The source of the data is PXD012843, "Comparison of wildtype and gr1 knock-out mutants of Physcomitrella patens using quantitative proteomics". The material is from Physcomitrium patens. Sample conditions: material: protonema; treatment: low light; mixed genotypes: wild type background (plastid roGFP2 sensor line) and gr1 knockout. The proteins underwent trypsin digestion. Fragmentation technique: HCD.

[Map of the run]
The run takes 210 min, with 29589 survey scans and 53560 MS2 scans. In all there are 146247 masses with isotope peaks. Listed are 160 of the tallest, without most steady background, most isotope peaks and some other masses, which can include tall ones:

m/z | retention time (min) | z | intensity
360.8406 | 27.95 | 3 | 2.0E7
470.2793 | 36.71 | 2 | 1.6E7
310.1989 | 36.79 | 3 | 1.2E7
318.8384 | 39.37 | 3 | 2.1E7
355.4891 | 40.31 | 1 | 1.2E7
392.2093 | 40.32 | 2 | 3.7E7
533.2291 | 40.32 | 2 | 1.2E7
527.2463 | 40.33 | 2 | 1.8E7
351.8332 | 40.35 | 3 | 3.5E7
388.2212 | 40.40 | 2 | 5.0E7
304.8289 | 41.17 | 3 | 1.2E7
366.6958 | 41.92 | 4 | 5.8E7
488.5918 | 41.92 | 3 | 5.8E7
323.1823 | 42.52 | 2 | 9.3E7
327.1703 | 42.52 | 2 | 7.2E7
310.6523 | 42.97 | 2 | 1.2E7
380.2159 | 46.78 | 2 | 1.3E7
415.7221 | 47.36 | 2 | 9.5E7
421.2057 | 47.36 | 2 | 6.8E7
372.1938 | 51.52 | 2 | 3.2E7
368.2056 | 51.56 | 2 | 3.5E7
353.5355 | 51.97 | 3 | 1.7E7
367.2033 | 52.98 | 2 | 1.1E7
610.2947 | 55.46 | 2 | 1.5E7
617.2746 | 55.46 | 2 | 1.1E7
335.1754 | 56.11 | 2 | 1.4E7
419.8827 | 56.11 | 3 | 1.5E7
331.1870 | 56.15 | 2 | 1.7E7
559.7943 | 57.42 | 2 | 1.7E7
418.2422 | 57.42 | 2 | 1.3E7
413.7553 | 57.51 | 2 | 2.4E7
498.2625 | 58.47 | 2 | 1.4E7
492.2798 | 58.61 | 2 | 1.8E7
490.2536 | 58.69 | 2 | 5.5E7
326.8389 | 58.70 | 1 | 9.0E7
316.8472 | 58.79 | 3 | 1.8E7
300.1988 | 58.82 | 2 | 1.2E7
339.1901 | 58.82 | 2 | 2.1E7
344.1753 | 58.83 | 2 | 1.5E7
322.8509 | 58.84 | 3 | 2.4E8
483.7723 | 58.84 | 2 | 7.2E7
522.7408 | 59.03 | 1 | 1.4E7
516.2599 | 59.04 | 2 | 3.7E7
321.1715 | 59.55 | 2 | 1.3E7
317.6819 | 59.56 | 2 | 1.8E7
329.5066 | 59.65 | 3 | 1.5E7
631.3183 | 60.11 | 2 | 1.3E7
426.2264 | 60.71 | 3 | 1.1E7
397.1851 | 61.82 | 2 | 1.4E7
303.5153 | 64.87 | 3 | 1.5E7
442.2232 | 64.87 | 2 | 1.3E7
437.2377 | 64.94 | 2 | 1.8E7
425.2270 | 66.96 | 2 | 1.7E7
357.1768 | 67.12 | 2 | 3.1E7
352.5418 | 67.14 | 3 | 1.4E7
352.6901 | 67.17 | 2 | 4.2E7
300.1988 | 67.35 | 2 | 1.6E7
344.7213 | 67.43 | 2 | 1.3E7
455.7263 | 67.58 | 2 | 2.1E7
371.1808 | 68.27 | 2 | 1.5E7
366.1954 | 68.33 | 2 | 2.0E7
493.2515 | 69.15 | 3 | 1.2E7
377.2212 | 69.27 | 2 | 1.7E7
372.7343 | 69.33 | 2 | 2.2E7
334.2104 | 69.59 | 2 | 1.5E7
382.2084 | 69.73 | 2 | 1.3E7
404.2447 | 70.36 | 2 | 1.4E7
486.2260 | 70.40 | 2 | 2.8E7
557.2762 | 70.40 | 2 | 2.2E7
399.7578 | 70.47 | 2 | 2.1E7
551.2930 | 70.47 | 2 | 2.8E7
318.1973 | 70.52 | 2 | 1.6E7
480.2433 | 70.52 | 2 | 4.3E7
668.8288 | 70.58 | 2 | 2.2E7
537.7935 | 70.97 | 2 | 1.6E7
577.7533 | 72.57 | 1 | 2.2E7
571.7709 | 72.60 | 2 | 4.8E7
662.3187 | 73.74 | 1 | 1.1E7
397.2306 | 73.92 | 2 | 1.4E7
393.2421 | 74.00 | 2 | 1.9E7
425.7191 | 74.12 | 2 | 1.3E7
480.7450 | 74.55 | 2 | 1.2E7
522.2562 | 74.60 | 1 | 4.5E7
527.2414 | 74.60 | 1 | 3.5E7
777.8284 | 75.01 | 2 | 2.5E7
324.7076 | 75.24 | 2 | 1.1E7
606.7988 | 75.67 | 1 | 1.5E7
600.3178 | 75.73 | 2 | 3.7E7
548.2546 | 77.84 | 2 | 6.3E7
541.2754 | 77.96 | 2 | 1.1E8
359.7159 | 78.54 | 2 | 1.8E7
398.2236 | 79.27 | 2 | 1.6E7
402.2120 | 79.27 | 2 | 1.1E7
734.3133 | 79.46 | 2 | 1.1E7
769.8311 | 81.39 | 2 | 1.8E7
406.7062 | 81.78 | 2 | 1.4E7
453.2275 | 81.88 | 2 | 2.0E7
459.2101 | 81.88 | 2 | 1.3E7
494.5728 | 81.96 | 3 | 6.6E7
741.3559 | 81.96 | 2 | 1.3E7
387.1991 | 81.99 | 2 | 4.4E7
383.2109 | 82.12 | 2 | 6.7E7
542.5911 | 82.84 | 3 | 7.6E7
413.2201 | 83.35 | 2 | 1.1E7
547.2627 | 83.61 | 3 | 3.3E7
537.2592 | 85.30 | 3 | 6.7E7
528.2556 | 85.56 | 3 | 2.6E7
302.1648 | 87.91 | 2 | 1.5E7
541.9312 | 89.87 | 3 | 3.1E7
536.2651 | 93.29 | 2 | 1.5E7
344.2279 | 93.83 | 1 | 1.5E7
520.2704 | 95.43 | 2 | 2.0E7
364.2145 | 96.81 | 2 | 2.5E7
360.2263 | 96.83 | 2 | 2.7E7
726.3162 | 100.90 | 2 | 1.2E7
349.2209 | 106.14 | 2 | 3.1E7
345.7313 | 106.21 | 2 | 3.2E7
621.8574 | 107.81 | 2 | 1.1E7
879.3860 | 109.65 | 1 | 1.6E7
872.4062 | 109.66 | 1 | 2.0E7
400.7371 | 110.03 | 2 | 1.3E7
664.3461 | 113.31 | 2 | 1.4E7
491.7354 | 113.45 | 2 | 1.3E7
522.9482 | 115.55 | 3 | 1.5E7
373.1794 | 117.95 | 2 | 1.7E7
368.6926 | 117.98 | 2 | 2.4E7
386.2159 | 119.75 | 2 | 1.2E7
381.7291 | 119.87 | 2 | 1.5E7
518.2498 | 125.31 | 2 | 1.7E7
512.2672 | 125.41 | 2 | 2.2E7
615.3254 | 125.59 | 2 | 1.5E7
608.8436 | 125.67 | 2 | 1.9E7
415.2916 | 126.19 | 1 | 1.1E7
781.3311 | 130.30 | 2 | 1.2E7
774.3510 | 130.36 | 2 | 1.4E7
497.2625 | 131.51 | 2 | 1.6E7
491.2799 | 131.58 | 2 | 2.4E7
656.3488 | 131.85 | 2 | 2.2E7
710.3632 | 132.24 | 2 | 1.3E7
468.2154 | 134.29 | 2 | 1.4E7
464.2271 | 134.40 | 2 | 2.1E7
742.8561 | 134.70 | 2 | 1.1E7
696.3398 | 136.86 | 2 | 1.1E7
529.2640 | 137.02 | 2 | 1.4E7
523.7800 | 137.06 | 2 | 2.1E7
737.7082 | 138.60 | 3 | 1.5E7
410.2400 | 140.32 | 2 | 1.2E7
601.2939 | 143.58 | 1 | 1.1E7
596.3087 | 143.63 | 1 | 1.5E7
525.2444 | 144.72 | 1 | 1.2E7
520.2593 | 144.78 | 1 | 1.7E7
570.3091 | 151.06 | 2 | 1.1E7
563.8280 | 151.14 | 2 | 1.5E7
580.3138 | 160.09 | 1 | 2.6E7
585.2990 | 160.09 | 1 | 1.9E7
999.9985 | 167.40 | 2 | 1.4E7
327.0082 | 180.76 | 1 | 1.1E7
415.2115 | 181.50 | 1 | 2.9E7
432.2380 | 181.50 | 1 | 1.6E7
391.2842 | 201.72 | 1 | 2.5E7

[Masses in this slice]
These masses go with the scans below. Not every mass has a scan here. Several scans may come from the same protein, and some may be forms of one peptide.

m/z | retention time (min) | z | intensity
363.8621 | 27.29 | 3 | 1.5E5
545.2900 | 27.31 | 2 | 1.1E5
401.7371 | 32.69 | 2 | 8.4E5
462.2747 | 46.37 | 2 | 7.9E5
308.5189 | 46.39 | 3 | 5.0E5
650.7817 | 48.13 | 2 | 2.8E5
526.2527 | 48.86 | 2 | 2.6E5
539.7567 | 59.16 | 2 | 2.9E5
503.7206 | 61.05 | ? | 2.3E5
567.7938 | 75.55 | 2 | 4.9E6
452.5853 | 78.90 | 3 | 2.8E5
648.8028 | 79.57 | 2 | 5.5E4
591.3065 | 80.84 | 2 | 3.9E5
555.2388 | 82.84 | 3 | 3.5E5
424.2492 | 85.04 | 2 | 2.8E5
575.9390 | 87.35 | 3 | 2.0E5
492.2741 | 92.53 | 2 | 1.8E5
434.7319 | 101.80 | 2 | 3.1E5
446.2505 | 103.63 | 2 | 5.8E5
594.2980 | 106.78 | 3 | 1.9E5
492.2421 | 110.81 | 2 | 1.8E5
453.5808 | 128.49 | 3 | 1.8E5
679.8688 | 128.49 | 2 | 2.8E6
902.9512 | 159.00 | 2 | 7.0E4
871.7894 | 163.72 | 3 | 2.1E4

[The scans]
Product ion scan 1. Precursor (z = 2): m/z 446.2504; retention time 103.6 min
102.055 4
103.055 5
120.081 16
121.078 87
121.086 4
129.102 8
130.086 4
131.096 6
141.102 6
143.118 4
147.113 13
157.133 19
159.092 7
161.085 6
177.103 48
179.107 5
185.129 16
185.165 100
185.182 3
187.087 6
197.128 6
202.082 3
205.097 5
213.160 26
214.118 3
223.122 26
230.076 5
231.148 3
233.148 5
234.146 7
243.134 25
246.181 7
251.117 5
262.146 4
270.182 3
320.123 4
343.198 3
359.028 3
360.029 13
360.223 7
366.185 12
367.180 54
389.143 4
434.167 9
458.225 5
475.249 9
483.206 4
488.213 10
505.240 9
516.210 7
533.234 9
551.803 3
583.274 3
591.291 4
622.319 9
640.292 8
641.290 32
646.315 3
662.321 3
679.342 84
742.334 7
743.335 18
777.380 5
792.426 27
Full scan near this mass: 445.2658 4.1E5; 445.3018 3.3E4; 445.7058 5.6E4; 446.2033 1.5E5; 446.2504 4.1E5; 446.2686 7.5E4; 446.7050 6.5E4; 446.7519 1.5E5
Rank 1: VLGFDNVK (99%)
Peak identities:
120.081  immonium F
121.086  immonium F iso1
129.102  y1-H2O
130.086  y1-NH3
147.113  y1
185.165  a2
213.160  b2
246.181  y2
270.182  b3
320.123  int(GFD)
343.198  y3-NH3
360.223  y3
434.167  int(GFDN)
458.225  y4-NH3
475.249  y4
622.319  y5
646.315  b6
662.321  y6-NH3
679.342  y6
792.426  y7

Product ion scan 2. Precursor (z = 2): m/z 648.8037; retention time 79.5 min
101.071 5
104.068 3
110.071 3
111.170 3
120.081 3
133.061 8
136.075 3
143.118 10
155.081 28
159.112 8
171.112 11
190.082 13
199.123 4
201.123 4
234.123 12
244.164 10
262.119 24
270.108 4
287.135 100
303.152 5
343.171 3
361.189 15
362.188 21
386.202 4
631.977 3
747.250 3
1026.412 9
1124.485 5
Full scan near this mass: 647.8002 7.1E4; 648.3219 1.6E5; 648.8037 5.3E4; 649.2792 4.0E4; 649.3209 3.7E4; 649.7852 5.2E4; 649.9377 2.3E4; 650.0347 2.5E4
Rank 1: unknown

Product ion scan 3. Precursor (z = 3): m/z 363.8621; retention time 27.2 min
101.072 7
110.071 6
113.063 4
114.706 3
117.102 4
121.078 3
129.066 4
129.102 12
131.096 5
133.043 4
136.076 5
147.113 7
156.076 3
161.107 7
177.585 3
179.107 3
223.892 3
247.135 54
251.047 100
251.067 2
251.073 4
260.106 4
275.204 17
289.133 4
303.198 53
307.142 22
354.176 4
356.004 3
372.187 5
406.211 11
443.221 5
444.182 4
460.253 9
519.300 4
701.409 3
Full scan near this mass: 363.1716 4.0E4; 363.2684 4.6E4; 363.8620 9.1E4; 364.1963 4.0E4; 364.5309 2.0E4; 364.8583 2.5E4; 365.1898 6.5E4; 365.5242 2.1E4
Rank 1: KDQAQIVC(+57.02)K (90%)
Peak identities:
101.072  immonium Q
129.102  y1-H2O
133.043  immonium C(cam)
147.113  y1
289.133  y2-H2O
307.142  y2
354.176  b3-H2O
372.187  b3
406.211  y3
443.221  b4
519.300  y4

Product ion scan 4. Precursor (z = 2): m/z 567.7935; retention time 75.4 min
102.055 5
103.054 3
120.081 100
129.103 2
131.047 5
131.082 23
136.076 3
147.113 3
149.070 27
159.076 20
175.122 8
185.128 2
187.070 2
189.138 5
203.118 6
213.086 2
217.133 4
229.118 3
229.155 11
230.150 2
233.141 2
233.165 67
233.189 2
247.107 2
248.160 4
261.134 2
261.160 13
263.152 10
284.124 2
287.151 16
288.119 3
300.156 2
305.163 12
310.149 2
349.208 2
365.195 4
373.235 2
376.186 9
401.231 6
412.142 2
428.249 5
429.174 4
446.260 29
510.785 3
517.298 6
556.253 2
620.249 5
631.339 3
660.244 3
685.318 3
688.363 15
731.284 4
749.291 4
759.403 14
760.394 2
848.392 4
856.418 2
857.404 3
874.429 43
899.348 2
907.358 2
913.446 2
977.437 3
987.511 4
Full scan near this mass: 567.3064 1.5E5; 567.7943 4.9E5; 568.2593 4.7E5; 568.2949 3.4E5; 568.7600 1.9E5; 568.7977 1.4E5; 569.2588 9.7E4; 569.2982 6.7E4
Rank 1: FLDAGNAPTTK (99%)
Peak identities:
120.081  immonium F
129.103  y1-H2O
147.113  y1
159.076  int(DA-CO)
187.070  int(DA)
229.118  int(LD)
230.150  y2-H2O
233.165  a2
248.160  y2
261.160  b2
300.156  int(LDA)
349.208  y3
376.186  b3
428.249  y4-H2O
446.260  y4
517.298  y5
631.339  y6
688.363  y7
759.403  y8
856.418  y9-H2O
857.404  y9-NH3
874.429  y9
987.511  y10

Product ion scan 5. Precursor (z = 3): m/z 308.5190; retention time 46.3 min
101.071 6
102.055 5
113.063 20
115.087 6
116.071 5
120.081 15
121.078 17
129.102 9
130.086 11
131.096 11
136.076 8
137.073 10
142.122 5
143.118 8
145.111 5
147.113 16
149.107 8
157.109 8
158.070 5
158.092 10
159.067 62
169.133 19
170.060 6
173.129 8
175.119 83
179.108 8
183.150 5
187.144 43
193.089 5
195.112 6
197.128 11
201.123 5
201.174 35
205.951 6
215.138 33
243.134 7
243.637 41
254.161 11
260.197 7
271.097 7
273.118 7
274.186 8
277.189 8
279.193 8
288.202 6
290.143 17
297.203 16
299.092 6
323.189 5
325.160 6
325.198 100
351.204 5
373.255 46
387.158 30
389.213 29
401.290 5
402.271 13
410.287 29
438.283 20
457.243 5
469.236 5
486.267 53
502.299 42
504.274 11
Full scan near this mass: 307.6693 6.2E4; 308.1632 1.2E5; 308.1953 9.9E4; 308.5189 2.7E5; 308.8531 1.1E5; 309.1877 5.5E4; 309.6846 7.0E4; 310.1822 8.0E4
Rank 1: RPAIPVDR (99%)
Peak identities:
157.109  y1-H2O
158.092  y1-NH3
175.119  y1
195.112  y3^2+
243.637  y4^2+
254.161  b2
273.118  y2-NH3
290.143  y2
297.203  a3
325.198  b3
389.213  y3
410.287  a4
438.283  b4
469.236  y4-NH3
486.267  y4

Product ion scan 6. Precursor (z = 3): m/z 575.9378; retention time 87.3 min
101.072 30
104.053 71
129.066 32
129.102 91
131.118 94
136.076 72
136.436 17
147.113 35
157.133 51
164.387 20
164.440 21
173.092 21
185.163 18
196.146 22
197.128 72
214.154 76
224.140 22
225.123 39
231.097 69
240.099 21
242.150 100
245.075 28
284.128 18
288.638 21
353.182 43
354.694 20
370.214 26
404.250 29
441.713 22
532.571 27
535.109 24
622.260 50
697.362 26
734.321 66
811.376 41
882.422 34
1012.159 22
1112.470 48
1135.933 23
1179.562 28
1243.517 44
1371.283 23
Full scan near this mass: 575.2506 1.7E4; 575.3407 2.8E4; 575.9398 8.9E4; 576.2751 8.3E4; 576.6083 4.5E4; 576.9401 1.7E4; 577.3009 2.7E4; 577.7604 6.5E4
Rank 1: LQQIMDDADEYKEK (99%)
Peak identities:
101.072  immonium Q
104.053  immonium M
129.102  y1-H2O
136.076  immonium Y
147.113  y1
214.154  a2
224.140  b2-H2O
225.123  b2-NH3
242.150  b2
245.075  int(DE)
353.182  b3-NH3
370.214  b3
404.250  y3
441.713  y7^2+
622.260  y10^2+
734.321  y12-NH3^2+
811.376  y6
882.422  y7
1112.470  y9
1243.517  y10

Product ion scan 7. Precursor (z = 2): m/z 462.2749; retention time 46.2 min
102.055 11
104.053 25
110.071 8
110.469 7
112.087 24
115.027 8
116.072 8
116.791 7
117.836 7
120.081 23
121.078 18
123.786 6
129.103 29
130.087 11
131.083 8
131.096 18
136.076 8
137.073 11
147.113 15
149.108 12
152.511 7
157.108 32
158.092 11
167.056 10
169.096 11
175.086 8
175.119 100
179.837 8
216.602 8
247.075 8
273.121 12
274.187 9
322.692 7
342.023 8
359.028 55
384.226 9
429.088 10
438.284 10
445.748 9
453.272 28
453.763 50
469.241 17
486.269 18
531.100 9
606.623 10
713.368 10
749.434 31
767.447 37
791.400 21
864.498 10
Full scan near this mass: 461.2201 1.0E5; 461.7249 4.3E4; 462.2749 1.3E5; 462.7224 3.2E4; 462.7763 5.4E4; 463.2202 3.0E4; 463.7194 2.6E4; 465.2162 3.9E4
The same neutral mass as scan 5, in a different charge state and at about the same time. The peaks in common include scan 5's b4, y1 and y4.
Rank 1: RPAIPVDR (85%)
Peak identities:
112.087  immonium R-NH3
157.108  y1-H2O
158.092  y1-NH3
175.119  y1
273.121  y2-NH3
384.226  y7^2+
438.284  b4
453.272  prec-H2O^2+
453.763  prec-NH3^2+
469.241  y4-NH3
486.269  y4
749.434  b7
767.447  y7

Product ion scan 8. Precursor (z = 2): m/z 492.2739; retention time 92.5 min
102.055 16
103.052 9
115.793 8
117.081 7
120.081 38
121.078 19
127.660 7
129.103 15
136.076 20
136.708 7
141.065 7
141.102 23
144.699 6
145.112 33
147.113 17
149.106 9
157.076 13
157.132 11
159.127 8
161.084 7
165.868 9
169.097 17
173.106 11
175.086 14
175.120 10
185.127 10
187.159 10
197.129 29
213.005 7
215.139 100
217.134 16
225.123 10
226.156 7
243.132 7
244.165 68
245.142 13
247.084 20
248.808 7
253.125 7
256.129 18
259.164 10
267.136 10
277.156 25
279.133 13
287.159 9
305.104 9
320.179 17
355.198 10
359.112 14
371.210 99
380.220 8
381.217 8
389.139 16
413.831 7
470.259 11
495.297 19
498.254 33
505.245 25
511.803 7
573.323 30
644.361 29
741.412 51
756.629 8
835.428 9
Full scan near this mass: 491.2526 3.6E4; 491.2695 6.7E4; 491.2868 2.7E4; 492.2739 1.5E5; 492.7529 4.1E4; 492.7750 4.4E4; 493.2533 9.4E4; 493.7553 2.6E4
Rank 1: ELPASLEPK (99%)
Peak identities:
102.055  a1
129.103  y1-H2O
141.102  int(PA-CO)
147.113  y1
169.097  int(PA)
215.139  a2
225.123  b2-H2O
226.156  y2-H2O
243.132  b2
244.165  y2
256.129  int(PAS)
355.198  y3-H2O
371.210  y7^2+
470.259  a5
498.254  b5
573.323  y5
644.361  y6
741.412  y7

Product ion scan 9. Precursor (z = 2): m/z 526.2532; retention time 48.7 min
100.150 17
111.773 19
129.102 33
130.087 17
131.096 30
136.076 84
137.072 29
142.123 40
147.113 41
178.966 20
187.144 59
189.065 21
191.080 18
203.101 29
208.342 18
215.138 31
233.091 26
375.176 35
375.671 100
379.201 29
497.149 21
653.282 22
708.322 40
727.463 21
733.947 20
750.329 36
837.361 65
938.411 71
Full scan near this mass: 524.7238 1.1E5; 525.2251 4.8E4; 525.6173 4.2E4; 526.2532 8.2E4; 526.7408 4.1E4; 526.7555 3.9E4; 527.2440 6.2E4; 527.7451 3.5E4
Rank 1: ITEEEATMK (99%)
Peak identities:
129.102  y1-H2O
130.087  y1-NH3
147.113  y1
187.144  a2
215.138  b2
379.201  y3
708.322  y6
837.361  y7
938.411  y8

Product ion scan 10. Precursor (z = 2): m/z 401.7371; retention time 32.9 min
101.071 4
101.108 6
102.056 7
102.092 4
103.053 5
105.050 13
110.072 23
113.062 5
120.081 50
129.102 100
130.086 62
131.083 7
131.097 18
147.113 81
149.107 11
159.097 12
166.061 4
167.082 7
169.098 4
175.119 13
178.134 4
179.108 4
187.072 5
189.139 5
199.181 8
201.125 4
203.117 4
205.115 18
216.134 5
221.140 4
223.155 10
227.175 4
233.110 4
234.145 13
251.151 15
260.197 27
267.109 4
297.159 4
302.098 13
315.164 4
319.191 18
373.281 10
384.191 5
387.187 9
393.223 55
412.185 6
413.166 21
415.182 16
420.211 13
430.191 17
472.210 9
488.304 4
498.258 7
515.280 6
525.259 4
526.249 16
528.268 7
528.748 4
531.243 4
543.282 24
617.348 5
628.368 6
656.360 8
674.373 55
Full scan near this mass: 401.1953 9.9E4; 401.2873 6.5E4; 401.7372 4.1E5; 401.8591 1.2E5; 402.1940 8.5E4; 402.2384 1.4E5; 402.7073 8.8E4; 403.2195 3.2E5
Rank 1: KGEDILK (98%)
Peak identities:
101.108  a1
102.056  immonium E
129.102  y1-H2O
130.086  y1-NH3
147.113  y1
169.098  b2-NH3
187.072  int(GE)
199.181  int(IL-CO)
227.175  int(IL)
260.197  y2
297.159  b3-H2O
302.098  int(GED)
315.164  b3
373.281  y3
393.223  prec-NH3^2+
412.185  b4-H2O
413.166  b4-NH3
415.182  int(GEDI)
430.191  b4
488.304  y4
515.280  a5
525.259  b5-H2O
526.249  b5-NH3
543.282  b5
617.348  y5
628.368  a6
656.360  b6
674.373  y6

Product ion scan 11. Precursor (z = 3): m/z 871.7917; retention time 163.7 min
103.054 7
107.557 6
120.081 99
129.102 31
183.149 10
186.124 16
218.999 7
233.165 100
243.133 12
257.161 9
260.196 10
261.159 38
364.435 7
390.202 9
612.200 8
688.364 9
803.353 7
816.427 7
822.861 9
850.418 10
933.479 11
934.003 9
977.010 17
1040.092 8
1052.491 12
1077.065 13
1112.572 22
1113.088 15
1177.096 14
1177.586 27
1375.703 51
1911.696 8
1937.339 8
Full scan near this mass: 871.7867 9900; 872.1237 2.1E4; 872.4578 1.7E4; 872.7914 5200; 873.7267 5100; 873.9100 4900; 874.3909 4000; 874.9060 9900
Rank 1: FLEASLSYAAGKPILSDQAFDELK (90%)
Peak identities:
120.081  immonium F
129.102  y1-H2O
186.124  int(GK)
233.165  a2
243.133  int(LE)
257.161  int(AGK)
260.196  y2
261.159  b2
390.202  b3
688.364  y12^2+
816.427  y15^2+
850.418  y7
933.479  y17^2+
977.010  y18^2+
1052.491  y9
1077.065  y20^2+
1112.572  y21^2+
1177.096  y22^2+
1177.586  b22^2+
1375.703  y12

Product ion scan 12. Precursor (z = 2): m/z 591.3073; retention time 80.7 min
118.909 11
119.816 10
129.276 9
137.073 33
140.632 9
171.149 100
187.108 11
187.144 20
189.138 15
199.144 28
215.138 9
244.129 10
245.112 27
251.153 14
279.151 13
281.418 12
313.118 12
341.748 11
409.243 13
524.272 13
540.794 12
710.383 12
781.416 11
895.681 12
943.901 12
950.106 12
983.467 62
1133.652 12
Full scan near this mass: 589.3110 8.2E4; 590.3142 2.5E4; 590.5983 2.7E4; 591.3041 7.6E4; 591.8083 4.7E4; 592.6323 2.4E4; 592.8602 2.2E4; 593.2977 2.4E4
Rank 1: VVSDASVDYVK (99%)
Peak identities:
171.149  a2
187.108  int(VS)
199.144  b2
409.243  y3
524.272  y4
710.383  y6
781.416  y7
983.467  y9

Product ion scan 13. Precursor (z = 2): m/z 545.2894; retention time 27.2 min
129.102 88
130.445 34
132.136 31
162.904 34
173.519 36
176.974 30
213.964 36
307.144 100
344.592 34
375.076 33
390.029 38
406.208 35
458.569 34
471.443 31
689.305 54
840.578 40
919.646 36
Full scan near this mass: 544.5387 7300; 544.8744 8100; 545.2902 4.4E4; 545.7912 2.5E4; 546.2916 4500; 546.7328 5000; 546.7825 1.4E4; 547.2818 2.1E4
Rank 1: KDQAQIVC(+57.02)K (90%)
Peak identities:
129.102  y1-H2O
307.144  y2
406.208  y3

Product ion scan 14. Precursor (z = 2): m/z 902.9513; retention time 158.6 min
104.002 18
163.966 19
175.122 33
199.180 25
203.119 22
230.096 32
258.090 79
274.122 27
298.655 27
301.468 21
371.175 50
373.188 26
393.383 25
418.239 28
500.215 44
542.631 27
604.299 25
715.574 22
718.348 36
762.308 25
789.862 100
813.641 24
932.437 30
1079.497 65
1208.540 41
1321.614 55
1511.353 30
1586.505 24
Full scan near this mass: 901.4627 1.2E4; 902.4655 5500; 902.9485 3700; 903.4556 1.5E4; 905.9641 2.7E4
Rank 1: LIPC(+57.02)LEFDVNADGVSR (99%)
Peak identities:
175.122  y1
199.180  a2
230.096  int(PC(+57.02)-CO)
258.090  int(PC(+57.02))
274.122  int(C(+57.02)L)
371.175  int(IPC(+57.02))
418.239  y4
500.215  int(PC(+57.02)LE)
604.299  y6
718.348  y7
762.308  int(PC(+57.02)LEFD)
789.862  y14^2+
932.437  y9
1079.497  y10
1208.540  y11
1321.614  y12

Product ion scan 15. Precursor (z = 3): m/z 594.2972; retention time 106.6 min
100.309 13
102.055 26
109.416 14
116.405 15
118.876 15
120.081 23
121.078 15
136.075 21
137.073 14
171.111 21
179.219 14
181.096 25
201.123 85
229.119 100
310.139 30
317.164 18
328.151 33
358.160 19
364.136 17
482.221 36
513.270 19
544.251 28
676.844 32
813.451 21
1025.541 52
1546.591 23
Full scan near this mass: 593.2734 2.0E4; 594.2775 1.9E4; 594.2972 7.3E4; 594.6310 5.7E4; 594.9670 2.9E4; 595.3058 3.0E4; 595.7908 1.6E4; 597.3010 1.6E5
Rank 1: VEEAPTEPGTIIHMEK (90%)
Peak identities:
102.055  immonium E
201.123  a2
229.119  b2
310.139  int(PTE-H2O)
328.151  int(PTE)
358.160  b3
482.221  int(PTEPG)
513.270  y9^2+
544.251  y4
676.844  y12^2+
1025.541  y9

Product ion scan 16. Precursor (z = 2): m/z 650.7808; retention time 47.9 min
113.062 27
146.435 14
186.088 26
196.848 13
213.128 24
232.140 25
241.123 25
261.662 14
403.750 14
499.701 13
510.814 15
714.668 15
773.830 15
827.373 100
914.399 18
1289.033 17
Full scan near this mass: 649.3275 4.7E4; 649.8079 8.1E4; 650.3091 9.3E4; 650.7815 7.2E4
Rank 1: ANNSSPGYYDGR (90%)
Peak identities:
186.088  b2
232.140  y2
827.373  y7
914.399  y8

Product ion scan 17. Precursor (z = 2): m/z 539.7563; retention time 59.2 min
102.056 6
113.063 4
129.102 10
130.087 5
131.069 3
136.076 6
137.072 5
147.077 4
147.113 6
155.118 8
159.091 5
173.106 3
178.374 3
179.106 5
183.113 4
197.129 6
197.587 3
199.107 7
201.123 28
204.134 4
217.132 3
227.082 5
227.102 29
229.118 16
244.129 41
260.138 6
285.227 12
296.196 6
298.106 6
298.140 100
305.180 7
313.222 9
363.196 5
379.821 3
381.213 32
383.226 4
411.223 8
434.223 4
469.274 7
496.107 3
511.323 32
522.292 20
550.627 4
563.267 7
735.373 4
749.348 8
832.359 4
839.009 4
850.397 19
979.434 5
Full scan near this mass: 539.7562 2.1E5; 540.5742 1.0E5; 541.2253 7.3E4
Rank 1: VETWEESAK (99%)
Peak identities:
102.056  immonium E
129.102  y1-H2O
130.087  y1-NH3
147.113  y1
159.091  immonium W
201.123  a2
229.118  b2
305.180  y3
434.223  y4
563.267  y5
749.348  y6
850.397  y7
979.434  y8

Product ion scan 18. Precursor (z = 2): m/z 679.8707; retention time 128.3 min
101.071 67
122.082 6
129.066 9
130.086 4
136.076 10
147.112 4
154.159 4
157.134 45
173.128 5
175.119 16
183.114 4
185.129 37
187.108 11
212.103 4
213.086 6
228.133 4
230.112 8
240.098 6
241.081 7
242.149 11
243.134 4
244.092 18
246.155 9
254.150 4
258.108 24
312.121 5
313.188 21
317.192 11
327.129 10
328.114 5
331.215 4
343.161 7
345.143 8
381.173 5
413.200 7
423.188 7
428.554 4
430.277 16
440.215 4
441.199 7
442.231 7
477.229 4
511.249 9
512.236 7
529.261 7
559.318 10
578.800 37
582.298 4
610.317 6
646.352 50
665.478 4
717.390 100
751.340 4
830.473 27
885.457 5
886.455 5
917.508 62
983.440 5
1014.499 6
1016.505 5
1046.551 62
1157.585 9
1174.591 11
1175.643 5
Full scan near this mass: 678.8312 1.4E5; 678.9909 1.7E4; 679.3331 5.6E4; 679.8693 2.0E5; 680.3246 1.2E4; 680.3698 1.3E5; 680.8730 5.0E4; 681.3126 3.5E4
Rank 1: ALQESIASELAAR (99%)
Peak identities:
101.071  immonium Q
157.134  a2
175.119  y1
185.129  b2
230.112  int(QE-CO)
240.098  int(QE-H2O)
242.149  int(LQ)
243.134  int(EL)
246.155  y2
258.108  int(QE)
313.188  b3
317.192  y3
327.129  int(QES-H2O)
345.143  int(QES)
430.277  y4
442.231  b4
511.249  b5-H2O
512.236  b5-NH3
529.261  b5
559.318  y5
578.800  y11-H2O^2+
646.352  y6
717.390  y7
830.473  y8
917.508  y9
1046.551  y10
1157.585  y11-NH3
1174.591  y11

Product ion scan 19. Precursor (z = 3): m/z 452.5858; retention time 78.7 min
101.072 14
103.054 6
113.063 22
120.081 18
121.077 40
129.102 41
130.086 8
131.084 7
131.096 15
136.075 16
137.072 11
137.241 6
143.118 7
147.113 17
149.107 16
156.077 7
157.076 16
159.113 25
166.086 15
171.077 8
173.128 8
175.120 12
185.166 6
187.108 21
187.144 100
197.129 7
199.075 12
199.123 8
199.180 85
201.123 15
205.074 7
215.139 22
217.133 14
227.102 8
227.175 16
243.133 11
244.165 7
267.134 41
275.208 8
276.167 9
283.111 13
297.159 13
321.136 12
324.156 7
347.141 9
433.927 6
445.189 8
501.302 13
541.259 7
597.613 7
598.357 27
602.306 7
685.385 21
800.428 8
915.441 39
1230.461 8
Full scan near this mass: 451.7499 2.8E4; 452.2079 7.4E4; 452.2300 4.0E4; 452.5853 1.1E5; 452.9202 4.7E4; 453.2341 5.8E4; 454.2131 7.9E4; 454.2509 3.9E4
Rank 1: LITLDDSPPEKK (99%)
Peak identities:
129.102  y1-H2O
130.086  y1-NH3
147.113  y1
199.180  a2
227.175  b2
275.208  y2
324.156  int(PPE)
445.189  int(TLDD)
501.302  y4
598.357  y5
685.385  y6
915.441  y8

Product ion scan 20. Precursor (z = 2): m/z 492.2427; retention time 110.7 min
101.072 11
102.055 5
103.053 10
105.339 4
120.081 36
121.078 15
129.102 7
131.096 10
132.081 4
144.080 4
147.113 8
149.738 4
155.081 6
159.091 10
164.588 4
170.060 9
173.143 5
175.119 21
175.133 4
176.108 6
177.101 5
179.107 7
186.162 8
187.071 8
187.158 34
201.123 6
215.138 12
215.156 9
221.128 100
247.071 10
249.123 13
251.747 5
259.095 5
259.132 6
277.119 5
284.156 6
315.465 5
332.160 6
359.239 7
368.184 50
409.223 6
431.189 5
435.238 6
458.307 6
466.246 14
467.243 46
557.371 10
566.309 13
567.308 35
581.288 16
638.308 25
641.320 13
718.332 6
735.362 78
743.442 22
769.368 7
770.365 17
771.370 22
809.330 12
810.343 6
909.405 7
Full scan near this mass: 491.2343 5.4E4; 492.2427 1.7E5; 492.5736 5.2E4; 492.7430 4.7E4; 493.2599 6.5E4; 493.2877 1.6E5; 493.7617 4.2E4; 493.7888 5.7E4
Rank 1: TFPGC(+57.02)FVR (95%)
Peak identities:
120.081  immonium F
155.081  int(PG)
175.119  y1
221.128  a2
249.123  b2
368.184  y6^2+
581.288  y4
638.308  y5
718.332  y6-NH3
735.362  y6

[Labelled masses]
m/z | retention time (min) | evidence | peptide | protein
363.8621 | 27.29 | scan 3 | KDQAQIVC(+57.02)K | Uncharacterized protein (A0A2K1KTD0)
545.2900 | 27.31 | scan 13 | KDQAQIVC(+57.02)K | Uncharacterized protein (A0A2K1KTD0)
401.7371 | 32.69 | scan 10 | KGEDILK | Remorin C-terminal domain-containing protein (A0A2K1KC75)
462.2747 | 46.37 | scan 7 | RPAIPVDR | a variant or close relative of F-ATPase gamma subunit (A0A2K1KM32)
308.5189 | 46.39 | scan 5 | RPAIPVDR | a variant or close relative of F-ATPase gamma subunit (A0A2K1KM32)
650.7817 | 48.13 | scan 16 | ANNSSPGYYDGR | a variant or close relative of Ribulose bisphosphate carboxylase small subunit, chloroplastic (A0A2K1IWV2)
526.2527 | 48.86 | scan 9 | ITEEEATMK | Remorin C-terminal domain-containing protein (A0A2K1KC75)
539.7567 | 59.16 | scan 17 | VETWEESAK | Remorin C-terminal domain-containing protein (A0A2K1KC75)
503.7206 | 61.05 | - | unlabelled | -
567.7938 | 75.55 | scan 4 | FLDAGNAPTTK | F-ATPase gamma subunit (A0A2K1KM32)
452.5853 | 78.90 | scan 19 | LITLDDSPPEKK | PGR5-like protein 1A, chloroplastic (A0A2K1JZ41)
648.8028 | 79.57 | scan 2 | unlabelled | -
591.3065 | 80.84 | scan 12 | VVSDASVDYVK | PGR5-like protein 1A, chloroplastic (A0A2K1JZ41)
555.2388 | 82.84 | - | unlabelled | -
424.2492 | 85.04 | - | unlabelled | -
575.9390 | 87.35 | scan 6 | LQQIMDDADEYKEK | Clathrin light chain (A0A2K1KB66)
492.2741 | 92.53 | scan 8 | ELPASLEPK | Clathrin light chain (A0A2K1KB66)
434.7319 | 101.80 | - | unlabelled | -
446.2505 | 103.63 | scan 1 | VLGFDNVK | Ribulose bisphosphate carboxylase small subunit, chloroplastic (A0A2K1IWV2)
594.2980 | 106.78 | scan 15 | VEEAPTEPGTIIHMEK | Remorin C-terminal domain-containing protein (A0A2K1KC75)
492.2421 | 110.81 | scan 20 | TFPGC(+57.02)FVR | Ribulose bisphosphate carboxylase small subunit, chloroplastic (A0A2K1IWV2)
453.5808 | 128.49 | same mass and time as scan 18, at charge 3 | ALQESIASELAAR | F-ATPase gamma subunit (A0A2K1KM32)
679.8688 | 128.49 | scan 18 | ALQESIASELAAR | F-ATPase gamma subunit (A0A2K1KM32)
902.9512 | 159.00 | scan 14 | LIPC(+57.02)LEFDVNADGVSR | Ribulose bisphosphate carboxylase small subunit, chloroplastic (A0A2K1IWV2) (or a close relative)
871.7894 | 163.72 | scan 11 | FLEASLSYAAGKPILSDQAFDELK | PGR5-like protein 1A, chloroplastic (A0A2K1JZ41)

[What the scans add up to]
- Scans 1, 14, 16 and 20: 4 peptides of Ribulose bisphosphate carboxylase small subunit, chloroplastic (LOC112272763, A0A2K1IWV2) or of its close relatives.
- Scans 4, 5, 7 and 18: 3 peptides of F-ATPase gamma subunit (LOC112281398, A0A2K1KM32) or of its close relatives.
- Scans 6 and 8: 2 peptides of Clathrin light chain (LOC112284605, A0A2K1KB66). These scans cover residues 180-193 and 242-250 of its 359 residues.
- Scans 9, 10, 15 and 17: 4 peptides of Remorin C-terminal domain-containing protein (PHYPA_010557, A0A2K1KC75). These scans cover residues 153-168, 182-190, 204-212 and 259-265 of its 288 residues.
- Scans 11, 12 and 19: 3 peptides of PGR5-like protein 1A, chloroplastic (LOC112287583, A0A2K1JZ41). These scans cover residues 153-176, 200-210 and 325-336 of its 355 residues.